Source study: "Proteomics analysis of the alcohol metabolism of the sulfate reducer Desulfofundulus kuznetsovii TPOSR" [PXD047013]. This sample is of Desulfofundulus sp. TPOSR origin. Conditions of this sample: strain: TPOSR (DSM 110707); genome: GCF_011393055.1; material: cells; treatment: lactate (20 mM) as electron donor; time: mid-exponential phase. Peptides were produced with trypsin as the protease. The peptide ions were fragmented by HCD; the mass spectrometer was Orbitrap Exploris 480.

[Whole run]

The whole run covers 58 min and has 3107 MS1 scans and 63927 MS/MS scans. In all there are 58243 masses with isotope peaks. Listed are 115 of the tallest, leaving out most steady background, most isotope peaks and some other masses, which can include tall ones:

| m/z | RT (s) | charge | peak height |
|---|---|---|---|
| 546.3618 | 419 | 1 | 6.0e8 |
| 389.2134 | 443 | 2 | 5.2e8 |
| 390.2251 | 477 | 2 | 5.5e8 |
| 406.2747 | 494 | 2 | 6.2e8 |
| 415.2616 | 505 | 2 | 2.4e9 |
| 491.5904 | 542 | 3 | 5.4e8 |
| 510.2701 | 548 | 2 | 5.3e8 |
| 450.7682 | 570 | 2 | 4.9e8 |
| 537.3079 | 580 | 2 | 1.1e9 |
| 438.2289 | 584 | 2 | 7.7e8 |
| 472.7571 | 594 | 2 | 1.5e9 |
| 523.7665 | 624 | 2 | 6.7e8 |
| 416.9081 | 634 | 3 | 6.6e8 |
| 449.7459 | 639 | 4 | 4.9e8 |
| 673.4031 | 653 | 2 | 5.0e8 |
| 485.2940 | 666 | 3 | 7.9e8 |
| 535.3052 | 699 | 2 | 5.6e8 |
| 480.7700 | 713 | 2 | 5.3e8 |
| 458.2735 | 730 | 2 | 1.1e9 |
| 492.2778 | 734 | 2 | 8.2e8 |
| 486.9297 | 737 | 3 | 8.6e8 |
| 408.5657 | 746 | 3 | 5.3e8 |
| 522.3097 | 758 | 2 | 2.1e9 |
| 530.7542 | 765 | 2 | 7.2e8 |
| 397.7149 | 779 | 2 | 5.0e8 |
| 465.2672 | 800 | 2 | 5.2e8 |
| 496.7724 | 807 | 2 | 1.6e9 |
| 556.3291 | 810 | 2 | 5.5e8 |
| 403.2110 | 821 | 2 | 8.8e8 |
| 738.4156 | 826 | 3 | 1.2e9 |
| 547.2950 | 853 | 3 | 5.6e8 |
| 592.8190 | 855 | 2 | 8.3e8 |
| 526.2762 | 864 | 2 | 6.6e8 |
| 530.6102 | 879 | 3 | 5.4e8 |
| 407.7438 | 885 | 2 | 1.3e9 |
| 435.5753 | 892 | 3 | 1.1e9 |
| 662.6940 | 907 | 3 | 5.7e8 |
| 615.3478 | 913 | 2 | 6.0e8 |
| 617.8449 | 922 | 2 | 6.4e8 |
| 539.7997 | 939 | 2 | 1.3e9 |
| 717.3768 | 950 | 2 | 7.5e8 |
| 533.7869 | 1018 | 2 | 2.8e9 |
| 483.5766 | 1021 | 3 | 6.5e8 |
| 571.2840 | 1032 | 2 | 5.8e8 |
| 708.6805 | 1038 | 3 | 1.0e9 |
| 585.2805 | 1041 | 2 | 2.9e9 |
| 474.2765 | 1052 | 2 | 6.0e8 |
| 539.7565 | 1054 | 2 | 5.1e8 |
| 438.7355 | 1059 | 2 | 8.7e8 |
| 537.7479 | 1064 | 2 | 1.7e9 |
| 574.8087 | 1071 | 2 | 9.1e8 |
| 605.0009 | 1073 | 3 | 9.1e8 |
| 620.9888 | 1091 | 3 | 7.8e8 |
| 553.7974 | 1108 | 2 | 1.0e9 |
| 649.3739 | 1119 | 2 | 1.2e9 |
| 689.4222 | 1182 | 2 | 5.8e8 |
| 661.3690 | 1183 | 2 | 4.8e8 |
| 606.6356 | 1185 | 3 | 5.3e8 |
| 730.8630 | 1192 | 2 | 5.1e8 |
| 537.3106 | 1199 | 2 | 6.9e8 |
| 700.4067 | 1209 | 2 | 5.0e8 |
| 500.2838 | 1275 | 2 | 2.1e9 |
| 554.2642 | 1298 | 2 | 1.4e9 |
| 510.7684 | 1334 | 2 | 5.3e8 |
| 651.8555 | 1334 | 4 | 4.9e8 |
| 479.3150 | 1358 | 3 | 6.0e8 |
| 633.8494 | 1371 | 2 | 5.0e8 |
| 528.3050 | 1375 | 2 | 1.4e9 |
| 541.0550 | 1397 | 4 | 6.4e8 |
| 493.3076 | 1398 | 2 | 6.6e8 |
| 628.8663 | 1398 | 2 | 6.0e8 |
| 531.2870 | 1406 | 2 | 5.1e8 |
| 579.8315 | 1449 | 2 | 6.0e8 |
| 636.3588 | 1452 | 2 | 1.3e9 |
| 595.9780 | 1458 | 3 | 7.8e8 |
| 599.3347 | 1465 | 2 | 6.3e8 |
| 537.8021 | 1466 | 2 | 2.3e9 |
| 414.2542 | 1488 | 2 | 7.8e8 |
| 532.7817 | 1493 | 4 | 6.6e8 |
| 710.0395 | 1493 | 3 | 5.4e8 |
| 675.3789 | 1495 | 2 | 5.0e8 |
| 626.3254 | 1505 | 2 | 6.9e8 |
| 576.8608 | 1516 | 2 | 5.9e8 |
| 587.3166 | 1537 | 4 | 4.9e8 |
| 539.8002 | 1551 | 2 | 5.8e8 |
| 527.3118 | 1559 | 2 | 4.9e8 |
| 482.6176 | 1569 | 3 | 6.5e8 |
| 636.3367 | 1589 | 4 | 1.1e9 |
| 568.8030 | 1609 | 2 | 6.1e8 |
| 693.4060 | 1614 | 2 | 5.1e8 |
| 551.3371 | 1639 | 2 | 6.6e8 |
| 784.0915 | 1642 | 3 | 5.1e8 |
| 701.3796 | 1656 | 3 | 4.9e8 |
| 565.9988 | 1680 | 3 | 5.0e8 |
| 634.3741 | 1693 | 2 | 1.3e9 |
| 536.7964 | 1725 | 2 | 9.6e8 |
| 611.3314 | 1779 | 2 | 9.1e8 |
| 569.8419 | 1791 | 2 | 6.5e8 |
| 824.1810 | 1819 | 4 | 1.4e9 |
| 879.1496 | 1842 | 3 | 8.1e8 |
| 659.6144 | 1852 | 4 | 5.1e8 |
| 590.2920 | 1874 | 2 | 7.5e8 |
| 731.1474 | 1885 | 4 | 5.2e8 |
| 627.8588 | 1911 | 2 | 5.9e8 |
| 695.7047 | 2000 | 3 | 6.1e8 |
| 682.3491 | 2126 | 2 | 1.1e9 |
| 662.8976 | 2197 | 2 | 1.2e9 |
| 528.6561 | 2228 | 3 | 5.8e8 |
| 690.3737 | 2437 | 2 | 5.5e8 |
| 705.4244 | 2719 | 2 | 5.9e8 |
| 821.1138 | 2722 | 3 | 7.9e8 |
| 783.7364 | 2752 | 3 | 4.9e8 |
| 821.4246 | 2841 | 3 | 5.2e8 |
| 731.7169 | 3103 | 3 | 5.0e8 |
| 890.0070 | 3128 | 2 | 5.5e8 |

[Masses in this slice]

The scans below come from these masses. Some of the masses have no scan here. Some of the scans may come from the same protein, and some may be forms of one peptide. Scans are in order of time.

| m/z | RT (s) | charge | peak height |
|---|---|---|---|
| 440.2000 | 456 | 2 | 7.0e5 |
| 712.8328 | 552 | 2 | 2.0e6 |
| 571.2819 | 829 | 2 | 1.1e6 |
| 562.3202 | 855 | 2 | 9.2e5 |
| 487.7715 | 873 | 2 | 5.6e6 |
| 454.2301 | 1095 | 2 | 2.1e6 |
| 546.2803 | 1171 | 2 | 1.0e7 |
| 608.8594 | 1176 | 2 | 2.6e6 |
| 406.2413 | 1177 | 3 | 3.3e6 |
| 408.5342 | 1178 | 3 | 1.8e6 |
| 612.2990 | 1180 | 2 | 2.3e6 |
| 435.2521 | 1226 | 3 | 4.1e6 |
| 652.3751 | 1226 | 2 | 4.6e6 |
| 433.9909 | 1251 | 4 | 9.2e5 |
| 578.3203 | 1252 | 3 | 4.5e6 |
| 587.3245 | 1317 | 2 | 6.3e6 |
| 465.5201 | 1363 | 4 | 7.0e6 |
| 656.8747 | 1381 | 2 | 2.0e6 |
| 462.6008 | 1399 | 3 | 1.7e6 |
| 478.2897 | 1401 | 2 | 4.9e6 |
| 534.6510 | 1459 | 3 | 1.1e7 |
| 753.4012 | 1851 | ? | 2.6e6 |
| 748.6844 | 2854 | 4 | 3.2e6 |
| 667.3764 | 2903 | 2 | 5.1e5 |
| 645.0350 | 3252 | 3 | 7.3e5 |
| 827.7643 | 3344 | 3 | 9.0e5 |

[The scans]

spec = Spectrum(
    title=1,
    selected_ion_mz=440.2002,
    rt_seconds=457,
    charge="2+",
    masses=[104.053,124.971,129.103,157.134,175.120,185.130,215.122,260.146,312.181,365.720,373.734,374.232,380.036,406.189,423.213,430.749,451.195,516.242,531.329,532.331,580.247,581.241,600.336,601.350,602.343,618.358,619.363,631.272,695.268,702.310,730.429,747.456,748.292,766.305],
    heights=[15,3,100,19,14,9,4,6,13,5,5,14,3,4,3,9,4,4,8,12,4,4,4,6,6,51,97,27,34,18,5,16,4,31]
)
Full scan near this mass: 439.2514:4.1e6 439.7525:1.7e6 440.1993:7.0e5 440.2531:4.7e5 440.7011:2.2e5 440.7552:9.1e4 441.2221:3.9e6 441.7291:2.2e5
Marked peaks: y1 +R at 175.120, y3 +M(ox)E at 451.195, y4 +E at 580.247, y5 +D at 695.268, y6 +A at 766.305, b2 +LA at 185.130, y4-64 at 516.242, y5-64 at 631.272, y6-64 at 702.310, y6-18 at 748.292, a2 at 157.134, M immonium at 104.053
Peptide: LADEM(ox)ER
Certainty: 0.99

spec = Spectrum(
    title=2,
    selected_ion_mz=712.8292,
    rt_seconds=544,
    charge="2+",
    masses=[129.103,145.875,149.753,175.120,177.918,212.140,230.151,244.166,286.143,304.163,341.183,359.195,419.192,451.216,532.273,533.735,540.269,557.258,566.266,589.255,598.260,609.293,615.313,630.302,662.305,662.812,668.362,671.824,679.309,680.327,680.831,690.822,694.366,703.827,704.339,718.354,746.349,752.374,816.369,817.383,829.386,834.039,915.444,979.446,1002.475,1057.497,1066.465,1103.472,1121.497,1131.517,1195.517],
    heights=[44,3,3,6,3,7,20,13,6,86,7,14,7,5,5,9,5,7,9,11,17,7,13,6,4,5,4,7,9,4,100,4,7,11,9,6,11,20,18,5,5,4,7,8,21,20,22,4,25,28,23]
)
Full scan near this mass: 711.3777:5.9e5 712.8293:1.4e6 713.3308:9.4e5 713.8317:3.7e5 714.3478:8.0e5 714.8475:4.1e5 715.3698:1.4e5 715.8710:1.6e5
Marked peaks: y1 +R at 175.120, y2 +E at 304.163, y3 +D at 419.192, y4 +I at 532.273, y5 +M(ox) at 679.309, y6 +H at 816.369, y7 +Y at 979.446, y8 +S at 1066.465, y8^2 at 533.735, y9 +E at 1195.517, y9^2 at 598.260, y10^2 +K at 662.305, b2 +TK at 230.151, b3 +E at 359.195, b5 +SY at 609.293, b6 +H at 746.349, b9 +M(ox)ID at 1121.497, y5-64 at 615.313, y6-64 at 752.374, y9-64 at 1131.517, y9-18^2 at 589.255, y10-64^2 at 630.302, b2-18 at 212.140, b3-18 at 341.183, b7-64 at 829.386, b9-64 at 1057.497, b9-18 at 1103.472, a6 at 718.354, parent-64^2 at 680.831, parent-18^2 at 703.827, y10^2+i at 662.812
Peptide: TKESYHM(ox)IDER
Certainty: 0.99

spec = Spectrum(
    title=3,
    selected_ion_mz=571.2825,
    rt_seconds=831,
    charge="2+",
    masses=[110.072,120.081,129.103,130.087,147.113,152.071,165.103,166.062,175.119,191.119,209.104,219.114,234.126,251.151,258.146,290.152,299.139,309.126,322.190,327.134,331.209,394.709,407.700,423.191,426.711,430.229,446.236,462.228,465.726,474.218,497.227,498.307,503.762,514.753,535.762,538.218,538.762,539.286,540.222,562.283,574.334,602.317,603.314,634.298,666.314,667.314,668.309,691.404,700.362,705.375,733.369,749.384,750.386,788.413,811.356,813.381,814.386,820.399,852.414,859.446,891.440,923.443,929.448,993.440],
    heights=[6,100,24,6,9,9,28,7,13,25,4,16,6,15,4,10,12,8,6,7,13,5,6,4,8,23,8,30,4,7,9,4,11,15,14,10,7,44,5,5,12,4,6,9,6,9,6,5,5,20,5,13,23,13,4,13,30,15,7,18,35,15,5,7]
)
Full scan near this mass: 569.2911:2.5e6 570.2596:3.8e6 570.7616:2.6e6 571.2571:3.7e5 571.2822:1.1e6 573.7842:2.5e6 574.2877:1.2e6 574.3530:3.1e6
Marked peaks: y1 +R at 175.119, y3 +GV at 331.209, y4 +D at 446.236, y5 +K at 574.334, y6 +M at 705.375, y7 +M(ox) at 852.414, y7^2 at 426.711, y8 +A at 923.443, y8^2 at 462.228, y9^2 +F at 535.762, b2 +AF at 219.114, b3 +A at 290.152, b7 at 811.356, y7-64 at 788.413, y7-64^2 at 394.709, y8-64 at 859.446, y8-64^2 at 430.229, y9-64^2 at 503.762, a2 at 191.119, parent-64^2 at 539.286, parent-18^2 at 562.283, F immonium at 120.081
Peptide: AFAM(ox)MKDGVR
Certainty: 0.95
Likely co-fragmented peptide: LHASVGAAMER, charge 2, m/z 571.30; its peaks: b2 at 251.151, b3 at 322.190, y6 at 634.298, y7 at 733.369, y8 at 820.399, y9 at 891.440

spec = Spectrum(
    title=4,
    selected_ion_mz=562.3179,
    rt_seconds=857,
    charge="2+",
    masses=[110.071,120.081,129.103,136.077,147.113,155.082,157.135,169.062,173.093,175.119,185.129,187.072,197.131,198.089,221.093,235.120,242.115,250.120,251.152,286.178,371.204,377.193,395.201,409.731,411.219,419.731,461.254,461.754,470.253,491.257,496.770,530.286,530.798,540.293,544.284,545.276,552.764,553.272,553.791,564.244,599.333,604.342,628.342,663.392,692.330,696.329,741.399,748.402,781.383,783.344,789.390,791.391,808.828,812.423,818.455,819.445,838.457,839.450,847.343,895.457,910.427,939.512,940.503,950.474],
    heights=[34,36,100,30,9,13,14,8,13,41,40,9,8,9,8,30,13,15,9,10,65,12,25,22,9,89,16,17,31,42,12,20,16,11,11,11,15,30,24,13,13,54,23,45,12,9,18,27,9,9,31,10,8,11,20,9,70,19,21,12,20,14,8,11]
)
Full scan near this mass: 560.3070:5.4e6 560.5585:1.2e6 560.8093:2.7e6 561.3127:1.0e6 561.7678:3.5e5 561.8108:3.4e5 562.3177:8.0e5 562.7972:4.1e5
Marked peaks: y1 +R at 175.119, y5 at 491.257, y6 +L at 604.342, y7 +H at 741.399, y7^2 at 371.204, y8 +P at 838.457, y8^2 at 419.731, y9 +T at 939.512, y9^2 at 470.253, b2 +IA at 185.129, b3 +T at 286.178, y8-17^2 at 411.219, y9-18^2 at 461.254, y10-18^2 at 496.770, a2 at 157.135, int(AT-18) at 155.082, int(AT) at 173.093, int(PH) at 235.120, int(HL) at 251.152, H immonium at 110.071, y9-18^2+i at 461.754
Peptide: IATPHLGASTR
Certainty: 0.99

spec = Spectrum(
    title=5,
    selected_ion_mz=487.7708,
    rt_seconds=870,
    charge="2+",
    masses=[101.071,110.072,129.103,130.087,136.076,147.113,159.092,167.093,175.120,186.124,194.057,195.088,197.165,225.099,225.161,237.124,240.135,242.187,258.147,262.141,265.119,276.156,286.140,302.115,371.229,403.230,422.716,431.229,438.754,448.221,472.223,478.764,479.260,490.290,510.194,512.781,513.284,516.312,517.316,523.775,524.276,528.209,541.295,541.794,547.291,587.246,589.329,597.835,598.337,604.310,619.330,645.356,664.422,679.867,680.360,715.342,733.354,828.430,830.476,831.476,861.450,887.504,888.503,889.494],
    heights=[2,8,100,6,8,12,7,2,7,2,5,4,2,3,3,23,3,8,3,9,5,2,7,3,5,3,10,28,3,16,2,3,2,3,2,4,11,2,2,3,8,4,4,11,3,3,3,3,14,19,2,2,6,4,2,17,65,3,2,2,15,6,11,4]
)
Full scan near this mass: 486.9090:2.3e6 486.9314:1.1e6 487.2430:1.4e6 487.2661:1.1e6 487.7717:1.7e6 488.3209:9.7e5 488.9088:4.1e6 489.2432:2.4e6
Marked peaks: y1 +K at 147.113, y2 +D at 262.141, y3 +W at 448.221, y4 +V at 547.291, y5 +G at 604.310, y6 +E at 733.354, y7 +K at 861.450, y7^2 at 431.229, b2 +LK at 242.187, b3 +E at 371.229, b7 at 828.430, y1-18 at 129.103, y1-17 at 130.087, y6-18 at 715.342, y7-17^2 at 422.716, b2-17 at 225.161, parent-18^2 at 478.764, parent-17^2 at 479.260, int(KE-18) at 240.135, int(KE) at 258.147, int(EGV) at 286.140, int(WD) at 302.115, int(EGVW) at 472.223, W immonium at 159.092
Peptide: LKEGVWDK
Certainty: 0.99
Likely co-fragmented peptide: TYIGHGGKEIVER, charge 3, m/z 486.93; its peaks: y1 at 175.120, b2 at 265.119, y3 at 403.230, y4 at 516.312, y5 at 645.356, y7 at 830.476

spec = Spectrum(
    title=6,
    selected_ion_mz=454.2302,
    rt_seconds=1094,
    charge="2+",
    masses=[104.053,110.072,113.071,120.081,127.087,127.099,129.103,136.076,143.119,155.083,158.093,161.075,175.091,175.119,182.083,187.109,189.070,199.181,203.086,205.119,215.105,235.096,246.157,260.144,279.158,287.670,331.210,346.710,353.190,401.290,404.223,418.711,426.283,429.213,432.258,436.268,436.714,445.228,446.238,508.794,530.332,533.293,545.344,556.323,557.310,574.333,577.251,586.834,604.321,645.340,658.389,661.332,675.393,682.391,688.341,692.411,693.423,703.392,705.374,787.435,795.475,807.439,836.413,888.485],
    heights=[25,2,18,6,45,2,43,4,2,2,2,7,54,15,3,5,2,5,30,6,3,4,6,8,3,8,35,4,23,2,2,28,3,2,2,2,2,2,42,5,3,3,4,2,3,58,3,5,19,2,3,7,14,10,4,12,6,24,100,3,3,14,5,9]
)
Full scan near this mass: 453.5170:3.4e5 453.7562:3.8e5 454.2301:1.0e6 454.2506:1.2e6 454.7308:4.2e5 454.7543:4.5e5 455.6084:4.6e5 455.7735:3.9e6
Against scan 3, the neutral mass is about 234.10 Da lighter. Shared peaks include scan 3's y1, y3, y4, y5 and y6. Shifted by that mass, divided by the ion's charge: that scan's b7 to 577.251 (b5 here), y9^2 to 418.711 (y7^2 here).
Marked peaks: y1 +R at 175.119, y3 +GV at 331.210, y4 +D at 446.238, y5 +K at 574.333, y5^2 at 287.670, y6 +M at 705.374, y6^2 at 353.190, y7 +M at 836.413, y7^2 at 418.711, b2 +AM at 203.086, b5 +MKD at 577.251, y1-17 at 158.093, y4-17 at 429.213, y5-18 at 556.323, y5-17 at 557.310, y5-17^2 at 279.158, y6-17 at 688.341, a2 at 175.091, parent-18^2 at 445.228, int(MK) at 260.144, M immonium at 104.053
Peptide: AMMKDGVR
Certainty: 0.99

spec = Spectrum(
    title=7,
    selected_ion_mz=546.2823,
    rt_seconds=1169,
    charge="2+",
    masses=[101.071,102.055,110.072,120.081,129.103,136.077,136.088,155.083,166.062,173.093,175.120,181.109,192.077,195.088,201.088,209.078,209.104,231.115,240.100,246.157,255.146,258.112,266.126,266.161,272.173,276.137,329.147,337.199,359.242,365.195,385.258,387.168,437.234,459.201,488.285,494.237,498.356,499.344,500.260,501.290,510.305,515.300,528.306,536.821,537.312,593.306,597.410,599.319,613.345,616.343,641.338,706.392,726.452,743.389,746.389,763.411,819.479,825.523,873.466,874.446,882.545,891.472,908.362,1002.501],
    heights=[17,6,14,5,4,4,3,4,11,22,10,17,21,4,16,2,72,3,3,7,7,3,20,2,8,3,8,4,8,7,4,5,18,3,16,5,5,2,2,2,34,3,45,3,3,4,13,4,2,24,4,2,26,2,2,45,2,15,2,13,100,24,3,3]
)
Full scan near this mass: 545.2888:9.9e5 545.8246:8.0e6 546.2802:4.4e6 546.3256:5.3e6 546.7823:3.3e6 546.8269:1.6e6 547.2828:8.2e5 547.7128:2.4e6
Marked peaks: y1 +R at 175.120, y2 +A at 246.157, y3 +L at 359.242, y4 +E at 488.285, y5 +Q at 616.343, y6 +F at 763.411, y7 +Q at 891.472, b2 +AE at 201.088, b3 +Q at 329.147, y5-17 at 599.319, y6-17 at 746.389, y7-18 at 873.466, y7-17 at 874.446, y7-18^2 at 437.234, y8-18 at 1002.501, a2 at 173.093, Q immonium at 101.071, E immonium at 102.055, F immonium at 120.081
Peptide: AEQFQELAR
Certainty: 0.99

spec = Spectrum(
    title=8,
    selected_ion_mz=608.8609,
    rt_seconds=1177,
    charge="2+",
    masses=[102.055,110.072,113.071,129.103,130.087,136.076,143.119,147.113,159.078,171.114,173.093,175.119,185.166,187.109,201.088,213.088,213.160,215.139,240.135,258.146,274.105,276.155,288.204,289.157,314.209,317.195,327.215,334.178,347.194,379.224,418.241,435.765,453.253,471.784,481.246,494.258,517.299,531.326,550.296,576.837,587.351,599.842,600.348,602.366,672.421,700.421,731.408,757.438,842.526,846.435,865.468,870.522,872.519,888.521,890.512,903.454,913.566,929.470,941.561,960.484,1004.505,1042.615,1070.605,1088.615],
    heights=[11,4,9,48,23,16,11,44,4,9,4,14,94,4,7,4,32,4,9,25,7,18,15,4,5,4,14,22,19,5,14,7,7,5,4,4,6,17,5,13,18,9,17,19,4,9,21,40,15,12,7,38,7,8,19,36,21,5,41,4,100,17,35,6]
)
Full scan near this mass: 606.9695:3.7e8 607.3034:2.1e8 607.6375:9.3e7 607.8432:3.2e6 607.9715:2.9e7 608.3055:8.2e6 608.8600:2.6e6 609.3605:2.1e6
Marked peaks: y1 +K at 147.113, y2 +E at 276.155, y3 +A at 347.194, y5 +GL at 517.299, b2 +AV at 171.114, b3 +R at 327.215, b6 +PYL at 700.421, b7 +G at 757.438, b7^2 at 379.224, b8 +L at 870.522, b8^2 at 435.765, b9 +A at 941.561, b10 +E at 1070.605, y1-18 at 129.103, y1-17 at 130.087, y2-18 at 258.146, a2 at 143.119, a6 at 672.421, a8 at 842.526, a9 at 913.566, a10 at 1042.615, parent-17^2 at 600.348, int(YLG) at 334.178, E immonium at 102.055, Y immonium at 136.076
Peptide: AVRPYLGLAEK
Certainty: 0.99

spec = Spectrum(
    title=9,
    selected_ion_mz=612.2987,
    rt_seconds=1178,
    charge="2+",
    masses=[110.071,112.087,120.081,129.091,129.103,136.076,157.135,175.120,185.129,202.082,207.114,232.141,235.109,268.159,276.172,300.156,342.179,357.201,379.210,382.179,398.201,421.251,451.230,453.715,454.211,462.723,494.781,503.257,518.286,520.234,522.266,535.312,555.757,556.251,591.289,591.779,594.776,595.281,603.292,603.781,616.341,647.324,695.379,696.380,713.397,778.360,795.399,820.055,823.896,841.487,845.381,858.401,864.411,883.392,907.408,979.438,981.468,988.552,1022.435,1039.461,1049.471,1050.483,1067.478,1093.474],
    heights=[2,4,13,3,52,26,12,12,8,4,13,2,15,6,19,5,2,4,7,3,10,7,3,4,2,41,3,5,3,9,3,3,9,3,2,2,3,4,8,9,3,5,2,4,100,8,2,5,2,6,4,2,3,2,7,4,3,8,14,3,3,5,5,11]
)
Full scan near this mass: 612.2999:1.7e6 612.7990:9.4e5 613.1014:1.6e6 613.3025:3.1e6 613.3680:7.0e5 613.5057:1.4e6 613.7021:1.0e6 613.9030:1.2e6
Relative to scan 1, this peptide measures about 344.20 Da heavier. Recurring here: scan 1's b2 and y1. Moved by the same mass: that scan's y3 to 795.399 (y6 here), y5 to 1039.461 (y8 here).
Marked peaks: y1 +R at 175.120, y2 +G at 232.141, y3 +F at 379.210, y4 +R at 535.312, y6 +ME at 795.399, y6^2 at 398.201, y7^2 +E at 462.723, y8 +D at 1039.461, y8^2 at 520.234, y9^2 +A at 555.757, b2 +LA at 185.129, b3 +D at 300.156, b7 at 845.381, b9 +FG at 1049.471, y4-17 at 518.286, y5-17 at 647.324, y7-17 at 907.408, y7-18^2 at 453.715, y7-17^2 at 454.211, y8-17 at 1022.435, y9-17 at 1093.474, a2 at 157.135, parent-18^2 at 603.292, parent-17^2 at 603.781, R-17 immonium at 112.087, F immonium at 120.081
Peptide: LADEMERFGR
Certainty: 0.99

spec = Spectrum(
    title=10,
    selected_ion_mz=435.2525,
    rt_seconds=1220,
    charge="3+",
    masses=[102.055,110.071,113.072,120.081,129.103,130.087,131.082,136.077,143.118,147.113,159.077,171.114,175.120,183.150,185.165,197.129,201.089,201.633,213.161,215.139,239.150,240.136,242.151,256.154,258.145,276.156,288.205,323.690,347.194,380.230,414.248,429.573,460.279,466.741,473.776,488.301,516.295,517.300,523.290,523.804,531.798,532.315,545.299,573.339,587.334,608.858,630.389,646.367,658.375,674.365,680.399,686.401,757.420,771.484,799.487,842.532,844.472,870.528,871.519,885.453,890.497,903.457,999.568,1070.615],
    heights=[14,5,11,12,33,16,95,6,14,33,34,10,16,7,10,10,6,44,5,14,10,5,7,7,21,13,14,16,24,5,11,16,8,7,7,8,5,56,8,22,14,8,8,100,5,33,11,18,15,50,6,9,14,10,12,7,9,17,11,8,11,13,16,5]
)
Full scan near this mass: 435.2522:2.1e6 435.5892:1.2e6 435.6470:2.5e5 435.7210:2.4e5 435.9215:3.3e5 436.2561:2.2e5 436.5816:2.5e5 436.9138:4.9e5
Relative to scan 8, this peptide measures about 87.03 Da heavier. The peaks in common include that scan's y1, y2, y3 and y5. Shifted by that mass: that scan's b2 to 258.145 (b3 here), b3 to 414.248 (b4 here), b7 to 844.472 (b8 here).
Marked peaks: y1 +K at 147.113, y2 +E at 276.156, y3 +A at 347.194, y4 +L at 460.279, y5 +G at 517.300, y6 +L at 630.389, y8 +PY at 890.497, y9^2 +R at 523.804, y10^2 +V at 573.339, y11^2 +A at 608.858, b2 +SA at 159.077, b3 +V at 258.145, b4 +R at 414.248, b5^2 +P at 256.154, b6 +Y at 674.365, b8 +LG at 844.472, y1-18 at 129.103, y1-17 at 130.087, b3-18 at 240.136, a2 at 131.082, a6 at 646.367, parent-17^3 at 429.573, int(AV-28) at 143.118, int(AV) at 171.114, int(AE) at 201.089, int(GLA) at 242.151, int(VRPY) at 516.295, E immonium at 102.055, Y immonium at 136.077
Peptide: SAVRPYLGLAEK
Certainty: 0.99

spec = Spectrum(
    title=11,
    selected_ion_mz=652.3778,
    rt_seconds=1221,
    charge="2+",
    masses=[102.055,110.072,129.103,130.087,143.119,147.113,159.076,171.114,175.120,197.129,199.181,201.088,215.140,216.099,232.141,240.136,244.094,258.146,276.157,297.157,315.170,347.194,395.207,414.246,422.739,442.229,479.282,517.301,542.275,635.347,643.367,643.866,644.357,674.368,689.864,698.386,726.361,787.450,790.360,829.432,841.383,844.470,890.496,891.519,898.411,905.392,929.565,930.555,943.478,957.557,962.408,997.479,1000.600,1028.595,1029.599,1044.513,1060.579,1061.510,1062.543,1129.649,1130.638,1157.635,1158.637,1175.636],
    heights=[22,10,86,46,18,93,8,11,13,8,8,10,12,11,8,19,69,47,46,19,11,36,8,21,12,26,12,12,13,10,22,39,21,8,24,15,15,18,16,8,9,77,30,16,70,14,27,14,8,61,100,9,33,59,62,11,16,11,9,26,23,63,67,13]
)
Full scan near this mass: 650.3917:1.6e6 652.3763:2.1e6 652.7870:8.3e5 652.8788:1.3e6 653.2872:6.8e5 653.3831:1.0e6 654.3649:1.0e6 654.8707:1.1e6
The same neutral mass as scan 10, at another charge and at about the same time. Shared peaks include scan 10's b4, b6, b8, y1, y2, y3, y5 and y8.
Marked peaks: y1 +K at 147.113, y2 +E at 276.157, y3 +A at 347.194, y5 +GL at 517.301, y8 +PYL at 890.496, b2 +SA at 159.076, b3 +V at 258.146, b4 +R at 414.246, b6 +PY at 674.368, b7 +L at 787.450, b8 +G at 844.470, b8^2 at 422.739, b9 +L at 957.557, b9^2 at 479.282, b10 +A at 1028.595, b11 +E at 1157.635, y1-18 at 129.103, y1-17 at 130.087, b3-18 at 240.136, a9 at 929.565, a10 at 1000.600, a11 at 1129.649, parent-18^2 at 643.367, parent-17^2 at 643.866, int(AV-28) at 143.119, int(AV) at 171.114, int(AE) at 201.088, E immonium at 102.055, b10+i at 1029.599, b11+i at 1158.637
Peptide: SAVRPYLGLAEK
Certainty: 0.99

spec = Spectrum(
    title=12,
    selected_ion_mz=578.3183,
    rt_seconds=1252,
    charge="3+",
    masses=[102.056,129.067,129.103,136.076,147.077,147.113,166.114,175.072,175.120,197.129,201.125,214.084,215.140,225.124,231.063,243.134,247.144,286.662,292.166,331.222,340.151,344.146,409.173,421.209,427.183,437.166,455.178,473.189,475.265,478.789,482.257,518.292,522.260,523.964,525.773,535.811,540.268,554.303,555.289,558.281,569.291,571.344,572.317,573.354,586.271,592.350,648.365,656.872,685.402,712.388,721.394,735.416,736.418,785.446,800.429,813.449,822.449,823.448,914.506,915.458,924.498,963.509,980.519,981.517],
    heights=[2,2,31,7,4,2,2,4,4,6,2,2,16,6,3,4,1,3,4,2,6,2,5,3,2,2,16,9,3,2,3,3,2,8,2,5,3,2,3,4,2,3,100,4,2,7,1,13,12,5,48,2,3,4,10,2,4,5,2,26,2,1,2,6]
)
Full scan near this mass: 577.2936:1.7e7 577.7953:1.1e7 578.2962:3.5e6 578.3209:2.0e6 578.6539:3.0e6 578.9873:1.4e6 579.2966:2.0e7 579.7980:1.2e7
Marked peaks: y1 +R at 175.120, y2 +R at 331.222, y2^2 at 166.114, y4 +LE at 573.354, y9^2 at 478.789, y10^2 +N at 535.811, y11^2 +I at 592.350, y12^2 +E at 656.872, y13^2 +E at 721.394, y14^2 +K at 785.446, y14^3 at 523.964, b2 +YK at 292.166, b3 +E at 421.209, y12-17^2 at 648.365, y13-18^2 at 712.388, parent-18^3 at 572.317, int(GA) at 129.067, int(EI-28) at 215.140, int(EI-18) at 225.124, int(EI) at 243.134, E immonium at 102.056, Y immonium at 136.076
Peptide: YKEEINGAALALERR
Certainty: 0.99

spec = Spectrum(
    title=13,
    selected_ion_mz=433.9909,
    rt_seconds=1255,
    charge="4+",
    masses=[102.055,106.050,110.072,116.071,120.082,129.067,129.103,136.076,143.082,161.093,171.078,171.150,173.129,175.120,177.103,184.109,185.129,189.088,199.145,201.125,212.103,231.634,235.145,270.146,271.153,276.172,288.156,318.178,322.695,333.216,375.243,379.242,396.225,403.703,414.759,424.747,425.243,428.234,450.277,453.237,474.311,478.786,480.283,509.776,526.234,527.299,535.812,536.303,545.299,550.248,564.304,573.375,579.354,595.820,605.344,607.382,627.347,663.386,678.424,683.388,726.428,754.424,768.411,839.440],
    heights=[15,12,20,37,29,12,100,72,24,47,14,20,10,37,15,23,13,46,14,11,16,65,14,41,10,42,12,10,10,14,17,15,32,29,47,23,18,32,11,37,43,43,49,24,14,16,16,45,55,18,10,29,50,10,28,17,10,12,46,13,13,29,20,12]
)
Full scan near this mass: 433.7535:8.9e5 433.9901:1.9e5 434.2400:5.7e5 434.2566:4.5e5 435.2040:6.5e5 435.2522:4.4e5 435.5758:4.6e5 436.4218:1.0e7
The same neutral mass as scan 12, in a different charge state and at about the same time. Recurring here: that scan's y1, y9^2 and y10^2.
Marked peaks: y1 +R at 175.120, y5^2 at 322.695, y6^2 +L at 379.242, y7^2 +A at 414.759, y8^2 +A at 450.277, y9^2 +G at 478.786, y10^2 +N at 535.812, b4 at 550.248, y5-17 at 627.347, y10-17^2 at 527.299, E immonium at 102.055, Y immonium at 136.076
Peptide: YKEEINGAALALERR
Certainty: 0.99

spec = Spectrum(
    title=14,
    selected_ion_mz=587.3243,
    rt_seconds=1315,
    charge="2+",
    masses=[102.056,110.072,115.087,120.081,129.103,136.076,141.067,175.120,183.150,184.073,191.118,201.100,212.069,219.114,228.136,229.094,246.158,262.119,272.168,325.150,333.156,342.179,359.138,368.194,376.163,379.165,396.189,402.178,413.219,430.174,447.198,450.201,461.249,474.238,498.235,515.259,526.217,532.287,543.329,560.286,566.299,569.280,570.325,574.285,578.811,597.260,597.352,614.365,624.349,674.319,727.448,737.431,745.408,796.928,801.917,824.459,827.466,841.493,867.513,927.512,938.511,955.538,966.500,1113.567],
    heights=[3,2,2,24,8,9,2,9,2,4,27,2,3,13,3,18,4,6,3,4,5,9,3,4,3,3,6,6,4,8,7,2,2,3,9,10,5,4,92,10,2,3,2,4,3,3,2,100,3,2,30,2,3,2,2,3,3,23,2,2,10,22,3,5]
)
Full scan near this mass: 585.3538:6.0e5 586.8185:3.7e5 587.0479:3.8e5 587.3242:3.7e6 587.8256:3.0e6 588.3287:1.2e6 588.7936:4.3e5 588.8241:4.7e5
Marked peaks: y1 +R at 175.120, y2 +A at 246.158, y5 +PTV at 543.329, y5^2 at 272.168, y6 +A at 614.365, y7 +L at 727.448, y8 +N at 841.493, y9 +N at 955.538, b2 +AF at 219.114, b3 +N at 333.156, b4 +N at 447.198, b5 +L at 560.286, y8-17 at 824.459, y9-17 at 938.511, b2-18 at 201.100, b4-17 at 430.174, a2 at 191.118, a5 at 532.287, parent-17^2 at 578.811, int(NL) at 228.136, int(NN) at 229.094, int(FN) at 262.119, int(NNL) at 342.179, int(FNN) at 376.163, int(NNLA) at 413.219, F immonium at 120.081
Peptide: AFNNLAPTVAR
Certainty: 0.99

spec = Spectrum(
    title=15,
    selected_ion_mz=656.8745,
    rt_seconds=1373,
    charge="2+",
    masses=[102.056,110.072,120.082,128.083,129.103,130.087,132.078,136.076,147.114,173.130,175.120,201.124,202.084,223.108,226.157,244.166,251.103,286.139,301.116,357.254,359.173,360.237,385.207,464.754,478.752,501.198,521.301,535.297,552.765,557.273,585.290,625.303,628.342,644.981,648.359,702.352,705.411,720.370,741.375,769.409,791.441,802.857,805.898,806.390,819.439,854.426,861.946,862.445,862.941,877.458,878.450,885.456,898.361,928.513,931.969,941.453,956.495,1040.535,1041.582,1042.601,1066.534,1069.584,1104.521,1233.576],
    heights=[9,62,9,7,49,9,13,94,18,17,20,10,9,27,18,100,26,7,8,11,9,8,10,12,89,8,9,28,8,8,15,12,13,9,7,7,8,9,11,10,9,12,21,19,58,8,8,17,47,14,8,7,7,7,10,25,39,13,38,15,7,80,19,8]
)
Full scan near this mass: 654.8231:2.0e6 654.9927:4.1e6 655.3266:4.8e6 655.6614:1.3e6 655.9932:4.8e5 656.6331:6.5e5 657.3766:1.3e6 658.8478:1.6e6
Marked peaks: y1 +K at 147.114, y2 +P at 244.166, y3 +L at 357.254, b3 +RSD at 359.173, b6 +FIT at 720.370, b7 +V at 819.439, b8 +H at 956.495, b8^2 at 478.752, b9 +L at 1069.584, b9^2 at 535.297, y1-18 at 129.103, y1-17 at 130.087, y2-18 at 226.157, b6-18 at 702.352, a7 at 791.441, a9 at 1041.582, parent-17^2 at 648.359, int(TV-28) at 173.130, int(TV) at 201.124, H immonium at 110.072, F immonium at 120.082
Peptide: RSDFITVHLPK
Certainty: 0.99

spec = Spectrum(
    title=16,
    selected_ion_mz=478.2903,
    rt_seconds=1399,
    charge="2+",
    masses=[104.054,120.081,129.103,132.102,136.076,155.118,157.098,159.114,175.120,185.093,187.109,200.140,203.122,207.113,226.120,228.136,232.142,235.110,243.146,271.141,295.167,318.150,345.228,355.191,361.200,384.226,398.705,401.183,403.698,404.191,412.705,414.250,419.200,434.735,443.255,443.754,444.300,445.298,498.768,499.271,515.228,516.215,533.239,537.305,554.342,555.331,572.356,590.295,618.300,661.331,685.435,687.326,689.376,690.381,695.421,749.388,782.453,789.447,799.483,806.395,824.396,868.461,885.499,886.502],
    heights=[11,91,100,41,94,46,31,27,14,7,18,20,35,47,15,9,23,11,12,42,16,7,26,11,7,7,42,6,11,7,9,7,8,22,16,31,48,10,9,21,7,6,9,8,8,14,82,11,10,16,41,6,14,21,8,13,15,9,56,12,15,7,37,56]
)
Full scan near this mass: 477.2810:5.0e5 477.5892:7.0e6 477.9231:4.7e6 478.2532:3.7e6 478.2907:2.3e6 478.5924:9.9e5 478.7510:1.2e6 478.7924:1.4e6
Marked peaks: y1 +R at 175.120, y2 +G at 232.142, y3 +I at 345.228, y4 +V at 444.300, y5 +Q at 572.356, y6 +L at 685.435, y7 +N at 799.483, b2 +GV at 157.098, b3 +N at 271.141, b4 +L at 384.226, y5-17 at 555.331, y7-17 at 782.453, a2 at 129.103, a3 at 243.146
Peptide: GVNLQVIGR
Certainty: 0.99

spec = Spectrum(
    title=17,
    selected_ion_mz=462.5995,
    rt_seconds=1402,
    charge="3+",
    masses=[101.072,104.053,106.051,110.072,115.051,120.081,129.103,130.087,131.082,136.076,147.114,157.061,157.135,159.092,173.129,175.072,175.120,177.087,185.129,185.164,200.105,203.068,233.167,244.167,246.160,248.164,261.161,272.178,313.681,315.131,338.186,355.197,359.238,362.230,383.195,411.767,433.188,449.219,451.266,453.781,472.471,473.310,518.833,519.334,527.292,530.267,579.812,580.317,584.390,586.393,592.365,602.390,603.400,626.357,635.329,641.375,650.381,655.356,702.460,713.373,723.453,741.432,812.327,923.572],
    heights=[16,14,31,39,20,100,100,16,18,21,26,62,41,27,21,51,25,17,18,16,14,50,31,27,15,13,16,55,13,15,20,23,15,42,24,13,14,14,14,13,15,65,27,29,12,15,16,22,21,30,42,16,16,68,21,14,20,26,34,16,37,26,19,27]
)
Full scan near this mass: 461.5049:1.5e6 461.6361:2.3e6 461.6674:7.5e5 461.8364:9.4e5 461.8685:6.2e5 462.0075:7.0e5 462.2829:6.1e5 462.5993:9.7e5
Marked peaks: y1 +K at 147.114, y2 +T at 248.164, y4 +PK at 473.310, y5 +L at 586.393, y6 +H at 723.453, y6^2 at 362.230, y7^2 +V at 411.767, y8 +T at 923.572, y9^2 +I at 518.833, y10^2 +F at 592.365, b2 +SD at 203.068, y1-18 at 129.103, y1-17 at 130.087, y8-17^2 at 453.781, y11-17^2 at 641.375, a2 at 175.072, int(TVH) at 338.186, int(ITVH) at 451.266, H immonium at 110.072, F immonium at 120.081, y9^2+i at 519.334
Peptide: SDFITVHLPKTK
Certainty: 0.99

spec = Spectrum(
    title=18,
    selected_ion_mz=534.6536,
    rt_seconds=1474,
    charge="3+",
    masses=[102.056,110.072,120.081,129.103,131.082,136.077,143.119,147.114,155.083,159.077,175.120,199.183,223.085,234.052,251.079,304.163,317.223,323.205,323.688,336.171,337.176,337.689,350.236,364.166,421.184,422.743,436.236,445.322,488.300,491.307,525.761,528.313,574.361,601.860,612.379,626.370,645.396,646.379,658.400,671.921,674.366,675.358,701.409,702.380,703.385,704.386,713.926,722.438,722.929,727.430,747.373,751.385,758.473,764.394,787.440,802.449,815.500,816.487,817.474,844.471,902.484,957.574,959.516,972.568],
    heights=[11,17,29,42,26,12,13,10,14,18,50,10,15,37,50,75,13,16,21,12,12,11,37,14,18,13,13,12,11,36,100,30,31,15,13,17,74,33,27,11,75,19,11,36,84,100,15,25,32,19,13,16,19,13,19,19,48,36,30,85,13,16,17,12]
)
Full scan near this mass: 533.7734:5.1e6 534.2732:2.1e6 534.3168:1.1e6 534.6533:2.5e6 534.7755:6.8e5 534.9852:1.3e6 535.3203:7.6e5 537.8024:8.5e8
Compared with scan 11, the neutral mass is about 298.20 Da heavier. The peaks in common include scan 11's b2, b6, b7, b8, b8^2, b9 and y1. Shifted by that mass: that scan's y2 to 574.361 (y5 here), y3 to 645.396 (y6 here), y5 to 815.500 (y8 here).
Marked peaks: y1 +K at 147.114, y3 +LG at 317.223, y4 +K at 445.322, y5 +E at 574.361, y6 +A at 645.396, y6^2 at 323.205, y7 +L at 758.473, y8 +G at 815.500, y13^2 at 722.438, b2 +SA at 159.077, b6 at 674.366, b6^2 at 337.689, b7 +L at 787.440, b8 +G at 844.471, b8^2 at 422.743, b9 +L at 957.574, y1-18 at 129.103, y13-17^2 at 713.926, a2 at 131.082, E immonium at 102.056, Y immonium at 136.077
Peptide: SAVRPYLGLAEKLGK
Certainty: 0.99

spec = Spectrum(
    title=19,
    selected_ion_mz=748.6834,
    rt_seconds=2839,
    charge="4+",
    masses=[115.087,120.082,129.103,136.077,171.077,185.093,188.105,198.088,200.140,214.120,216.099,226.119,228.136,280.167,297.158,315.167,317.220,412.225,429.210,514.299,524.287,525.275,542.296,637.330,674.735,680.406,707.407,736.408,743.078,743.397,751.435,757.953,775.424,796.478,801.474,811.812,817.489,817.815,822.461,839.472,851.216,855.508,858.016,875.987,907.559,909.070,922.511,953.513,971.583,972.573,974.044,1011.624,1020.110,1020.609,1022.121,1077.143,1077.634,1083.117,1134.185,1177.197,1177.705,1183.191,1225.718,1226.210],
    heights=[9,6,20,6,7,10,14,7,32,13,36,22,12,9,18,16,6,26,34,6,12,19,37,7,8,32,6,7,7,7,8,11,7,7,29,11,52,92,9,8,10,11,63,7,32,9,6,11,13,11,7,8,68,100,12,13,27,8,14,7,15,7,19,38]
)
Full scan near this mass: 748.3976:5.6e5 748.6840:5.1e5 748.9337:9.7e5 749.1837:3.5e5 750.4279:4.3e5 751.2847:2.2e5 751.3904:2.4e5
Marked peaks: y3 +LGK at 317.220, y14^2 at 757.953, y15^2 +S at 801.474, y16^2 +L at 858.016, y17^2 +V at 907.559, y18^2 +Q at 971.583, y19^2 +P at 1020.110, y19^3 at 680.406, y20^2 +N at 1077.143, y22^2 +SI at 1177.197, y23^2 +P at 1225.718, y23^3 at 817.489, b2 +NT at 216.099, b3 +V at 315.167, b4 +N at 429.210, b5 +I at 542.296, b8 +PSI at 839.472, b9 +N at 953.513, y1-18 at 129.103, b2-18 at 198.088, b3-18 at 297.158, b5-18 at 524.287, b5-17 at 525.275, a2 at 188.105, a5 at 514.299, int(PS) at 185.093, int(NI-28) at 200.140, int(VN) at 214.120, int(PQ) at 226.119, int(NI) at 228.136, int(PSINPQ) at 637.330, Y immonium at 136.077, y19^2+i at 1020.609, y22^2+i at 1177.705, y23^2+i at 1226.210
Peptide: NTVNIPSINPQVLSAVRPYLGLAEKLGK
Certainty: 0.90

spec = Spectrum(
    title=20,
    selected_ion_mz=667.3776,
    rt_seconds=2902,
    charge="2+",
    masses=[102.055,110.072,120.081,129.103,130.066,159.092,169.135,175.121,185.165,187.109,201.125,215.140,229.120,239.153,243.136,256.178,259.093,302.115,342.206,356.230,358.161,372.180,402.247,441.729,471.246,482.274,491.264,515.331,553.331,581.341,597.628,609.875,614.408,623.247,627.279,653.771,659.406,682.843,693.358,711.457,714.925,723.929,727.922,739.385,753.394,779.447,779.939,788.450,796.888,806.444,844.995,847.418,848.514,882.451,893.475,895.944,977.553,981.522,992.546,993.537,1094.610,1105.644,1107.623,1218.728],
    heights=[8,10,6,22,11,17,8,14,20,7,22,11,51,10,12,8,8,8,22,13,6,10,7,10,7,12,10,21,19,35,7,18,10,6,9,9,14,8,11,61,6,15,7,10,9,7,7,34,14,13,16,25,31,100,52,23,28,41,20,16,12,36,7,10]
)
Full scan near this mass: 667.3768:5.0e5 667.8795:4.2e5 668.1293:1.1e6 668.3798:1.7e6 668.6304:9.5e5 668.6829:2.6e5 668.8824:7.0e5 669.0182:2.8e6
Marked peaks: y1 +R at 175.121, y5 at 693.358, y6 +L at 806.444, y7 +S at 893.475, y8 +V at 992.546, y9 +L at 1105.644, b2 +VE at 229.120, b3 +L at 342.206, y6-18 at 788.450, a2 at 201.125, int(LEE) at 372.180, E immonium at 102.055, F immonium at 120.081
Peptide: VELVSLEELFR
Certainty: 0.99

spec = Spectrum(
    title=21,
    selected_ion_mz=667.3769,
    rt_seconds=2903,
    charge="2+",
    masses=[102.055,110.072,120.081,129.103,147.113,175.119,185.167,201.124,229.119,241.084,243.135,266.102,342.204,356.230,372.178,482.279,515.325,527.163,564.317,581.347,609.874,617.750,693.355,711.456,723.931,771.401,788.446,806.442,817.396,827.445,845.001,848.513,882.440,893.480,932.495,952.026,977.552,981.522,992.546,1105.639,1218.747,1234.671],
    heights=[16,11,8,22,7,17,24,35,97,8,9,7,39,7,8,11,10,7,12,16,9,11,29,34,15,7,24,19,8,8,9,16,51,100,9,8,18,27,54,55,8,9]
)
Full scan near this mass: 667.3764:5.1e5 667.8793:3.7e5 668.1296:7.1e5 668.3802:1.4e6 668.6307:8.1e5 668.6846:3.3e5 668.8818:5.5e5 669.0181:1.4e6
Same precursor as scan 20 and at about the same time. The peaks in common include scan 20's b2, b3, y1, y5, y6, y7, y8 and y9.
Marked peaks: y1 +R at 175.119, y4 +ELF at 564.317, y5 +E at 693.355, y6 +L at 806.442, y7 +S at 893.480, y8 +V at 992.546, y9 +L at 1105.639, y10 +E at 1234.671, b2 +VE at 229.119, b3 +L at 342.204, a2 at 201.124, int(EL) at 243.135, int(LEE) at 372.178, E immonium at 102.055, F immonium at 120.081
Peptide: VELVSLEELFR
Certainty: 0.99

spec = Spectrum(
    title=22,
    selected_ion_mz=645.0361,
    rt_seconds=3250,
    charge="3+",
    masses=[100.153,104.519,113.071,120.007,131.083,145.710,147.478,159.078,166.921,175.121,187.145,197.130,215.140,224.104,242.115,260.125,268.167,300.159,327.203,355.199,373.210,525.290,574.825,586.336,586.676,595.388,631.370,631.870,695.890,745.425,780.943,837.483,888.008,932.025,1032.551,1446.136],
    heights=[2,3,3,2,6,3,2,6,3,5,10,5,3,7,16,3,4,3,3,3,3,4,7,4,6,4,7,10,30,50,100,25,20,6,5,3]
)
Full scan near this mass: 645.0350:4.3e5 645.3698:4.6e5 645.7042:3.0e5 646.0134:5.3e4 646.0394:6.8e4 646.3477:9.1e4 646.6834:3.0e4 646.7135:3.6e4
Marked peaks: y1 +R at 175.121, y8^2 at 525.290, y9^2 +V at 574.825, y10^2 +L at 631.370, y11^2 +E at 695.890, y12^2 +V at 745.425, y13^2 +A at 780.943, y14^2 +L at 837.483, y15^2 +T at 888.008, b2 +AS at 159.078, b3 +T at 260.125, b4 +L at 373.210, y8-17 at 1032.551, b3-18 at 242.115, b4-18 at 355.199, a2 at 131.083, int(TL-28) at 187.145, int(TL-18) at 197.130, int(TL) at 215.140, int(AVE) at 300.159, y10^2+i at 631.870
Peptide: ASTLAVELVSLEELFRR
Certainty: 0.99

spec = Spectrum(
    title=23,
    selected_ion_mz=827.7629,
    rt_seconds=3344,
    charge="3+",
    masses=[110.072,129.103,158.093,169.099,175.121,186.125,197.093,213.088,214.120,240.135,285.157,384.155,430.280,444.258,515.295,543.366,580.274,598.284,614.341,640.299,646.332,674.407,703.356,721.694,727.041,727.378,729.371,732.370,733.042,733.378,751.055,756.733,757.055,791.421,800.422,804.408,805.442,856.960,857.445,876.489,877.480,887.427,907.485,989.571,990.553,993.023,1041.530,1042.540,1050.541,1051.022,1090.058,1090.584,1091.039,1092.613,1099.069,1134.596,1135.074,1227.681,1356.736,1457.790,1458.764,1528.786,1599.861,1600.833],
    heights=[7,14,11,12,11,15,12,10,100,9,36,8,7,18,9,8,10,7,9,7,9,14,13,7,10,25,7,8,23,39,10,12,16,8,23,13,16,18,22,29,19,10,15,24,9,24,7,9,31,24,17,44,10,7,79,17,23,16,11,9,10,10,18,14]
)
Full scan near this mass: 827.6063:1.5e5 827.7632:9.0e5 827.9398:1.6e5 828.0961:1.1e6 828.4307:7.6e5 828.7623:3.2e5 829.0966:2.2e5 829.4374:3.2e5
Marked peaks: y1 +R at 175.121, y4 +ALA at 430.280, y5 +L at 543.366, y6 +M at 674.407, y7 +M at 805.442, y8 +A at 876.489, y9 +I at 989.571, y11 +HT at 1227.681, y11^2 at 614.341, y12 +E at 1356.736, y13 +T at 1457.790, y13^2 at 729.371, y14 +A at 1528.786, y15 +A at 1599.861, y15^2 at 800.422, y16^2 +I at 856.960, y17^2 +T at 907.485, y19^2 +GN at 993.023, y20^2 +D at 1050.541, y21^2 +P at 1099.069, y21^3 at 733.042, y22^2 +A at 1134.596, b2 +VN at 214.120, b3 +A at 285.157, y1-17 at 158.093, y15-18^2 at 791.421, y20-18^2 at 1041.530, y21-18^2 at 1090.058, b2-17 at 197.093, a2 at 186.125, int(AP) at 169.099, int(PD) at 213.088, int(PDGN) at 384.155, int(PDGNTI) at 598.284, H immonium at 110.072, y21^3+i at 733.378
Peptide: VNAPDGNTIAATEHTIAMMLALAR
Certainty: 0.99

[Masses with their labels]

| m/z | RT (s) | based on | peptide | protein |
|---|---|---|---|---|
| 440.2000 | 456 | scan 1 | LADEM(ox)ER | DUF2148 domain-containing protein (A0A6N7IMN8) |
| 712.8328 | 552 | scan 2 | TKESYHM(ox)IDER | D-3-phosphoglycerate dehydrogenase (A0A1M6LFM6) |
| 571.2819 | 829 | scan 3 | AFAM(ox)MKDGVR | D-3-phosphoglycerate dehydrogenase (A0A1M6LFM6) |
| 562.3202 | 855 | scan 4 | IATPHLGASTR | D-3-phosphoglycerate dehydrogenase (A0A1M6LFM6) |
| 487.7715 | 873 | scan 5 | LKEGVWDK | D-3-phosphoglycerate dehydrogenase (A0A1M6LFM6) |
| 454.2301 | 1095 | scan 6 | AMMKDGVR | D-3-phosphoglycerate dehydrogenase (A0A1M6LFM6) |
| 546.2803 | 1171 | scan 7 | AEQFQELAR | Wadjet protein JetD C-terminal domain-containing protein (A0A1M6INT8) |
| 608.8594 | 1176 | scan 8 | AVRPYLGLAEK | D-3-phosphoglycerate dehydrogenase (A0A1M6LFM6) |
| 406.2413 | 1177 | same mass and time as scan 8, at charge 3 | AVRPYLGLAEK | D-3-phosphoglycerate dehydrogenase (A0A1M6LFM6) |
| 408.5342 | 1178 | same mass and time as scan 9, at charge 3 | LADEMERFGR | DUF2148 domain-containing protein (A0A6N7IMN8) |
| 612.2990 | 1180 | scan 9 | LADEMERFGR | DUF2148 domain-containing protein (A0A6N7IMN8) |
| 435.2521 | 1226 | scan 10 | SAVRPYLGLAEK | D-3-phosphoglycerate dehydrogenase (A0A1M6LFM6) |
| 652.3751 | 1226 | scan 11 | SAVRPYLGLAEK | D-3-phosphoglycerate dehydrogenase (A0A1M6LFM6) |
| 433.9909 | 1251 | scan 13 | YKEEINGAALALERR | Wadjet protein JetD C-terminal domain-containing protein (A0A1M6INT8) |
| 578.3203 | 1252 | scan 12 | YKEEINGAALALERR | Wadjet protein JetD C-terminal domain-containing protein (A0A1M6INT8) |
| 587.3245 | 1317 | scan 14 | AFNNLAPTVAR | Wadjet protein JetD C-terminal domain-containing protein (A0A1M6INT8) |
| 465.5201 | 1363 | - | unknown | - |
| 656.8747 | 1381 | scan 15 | RSDFITVHLPK | D-3-phosphoglycerate dehydrogenase (A0A1M6LFM6) |
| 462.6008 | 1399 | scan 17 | SDFITVHLPKTK | D-3-phosphoglycerate dehydrogenase (A0A1M6LFM6) |
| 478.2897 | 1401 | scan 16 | GVNLQVIGR | D-3-phosphoglycerate dehydrogenase (A0A1M6LFM6) |
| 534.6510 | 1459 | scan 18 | SAVRPYLGLAEKLGK | D-3-phosphoglycerate dehydrogenase (A0A1M6LFM6) |
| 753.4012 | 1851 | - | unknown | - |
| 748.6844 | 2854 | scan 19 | NTVNIPSINPQVLSAVRPYLGLAEKLGK | D-3-phosphoglycerate dehydrogenase (A0A1M6LFM6) |
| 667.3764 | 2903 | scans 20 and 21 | VELVSLEELFR | D-3-phosphoglycerate dehydrogenase (A0A1M6LFM6) |
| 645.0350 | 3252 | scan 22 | ASTLAVELVSLEELFRR | D-3-phosphoglycerate dehydrogenase (A0A1M6LFM6) |
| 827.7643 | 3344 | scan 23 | VNAPDGNTIAATEHTIAMMLALAR | D-3-phosphoglycerate dehydrogenase (A0A1M6LFM6) |

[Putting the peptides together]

- Scans 1 and 9: 2 peptides of DUF2148 domain-containing protein (GFC01_03005, A0A6N7IMN8, Desulfofundulus thermobenzoicus). These scans cover residues 43-52 of its 180 residues.
- Scans 2, 3, 4, 5, 6, 8, 10, 11, 15, 16, 17, 18, 19, 20, 21, 22 and 23: 15 peptides of D-3-phosphoglycerate dehydrogenase (SAMN02745219_03140, A0A1M6LFM6, Desulfofundulus thermosubterraneus). These scans cover residues 63-71, 92-115, 124-131, 179-226, 275-285 and 310-337 of its 527 residues.
- Scans 7, 12, 13 and 14: 3 peptides of Wadjet protein JetD C-terminal domain-containing protein (SAMN02745219_02382, A0A1M6INT8, Desulfofundulus thermosubterraneus). These scans cover residues 56-70, 109-117 and 190-200 of its 436 residues.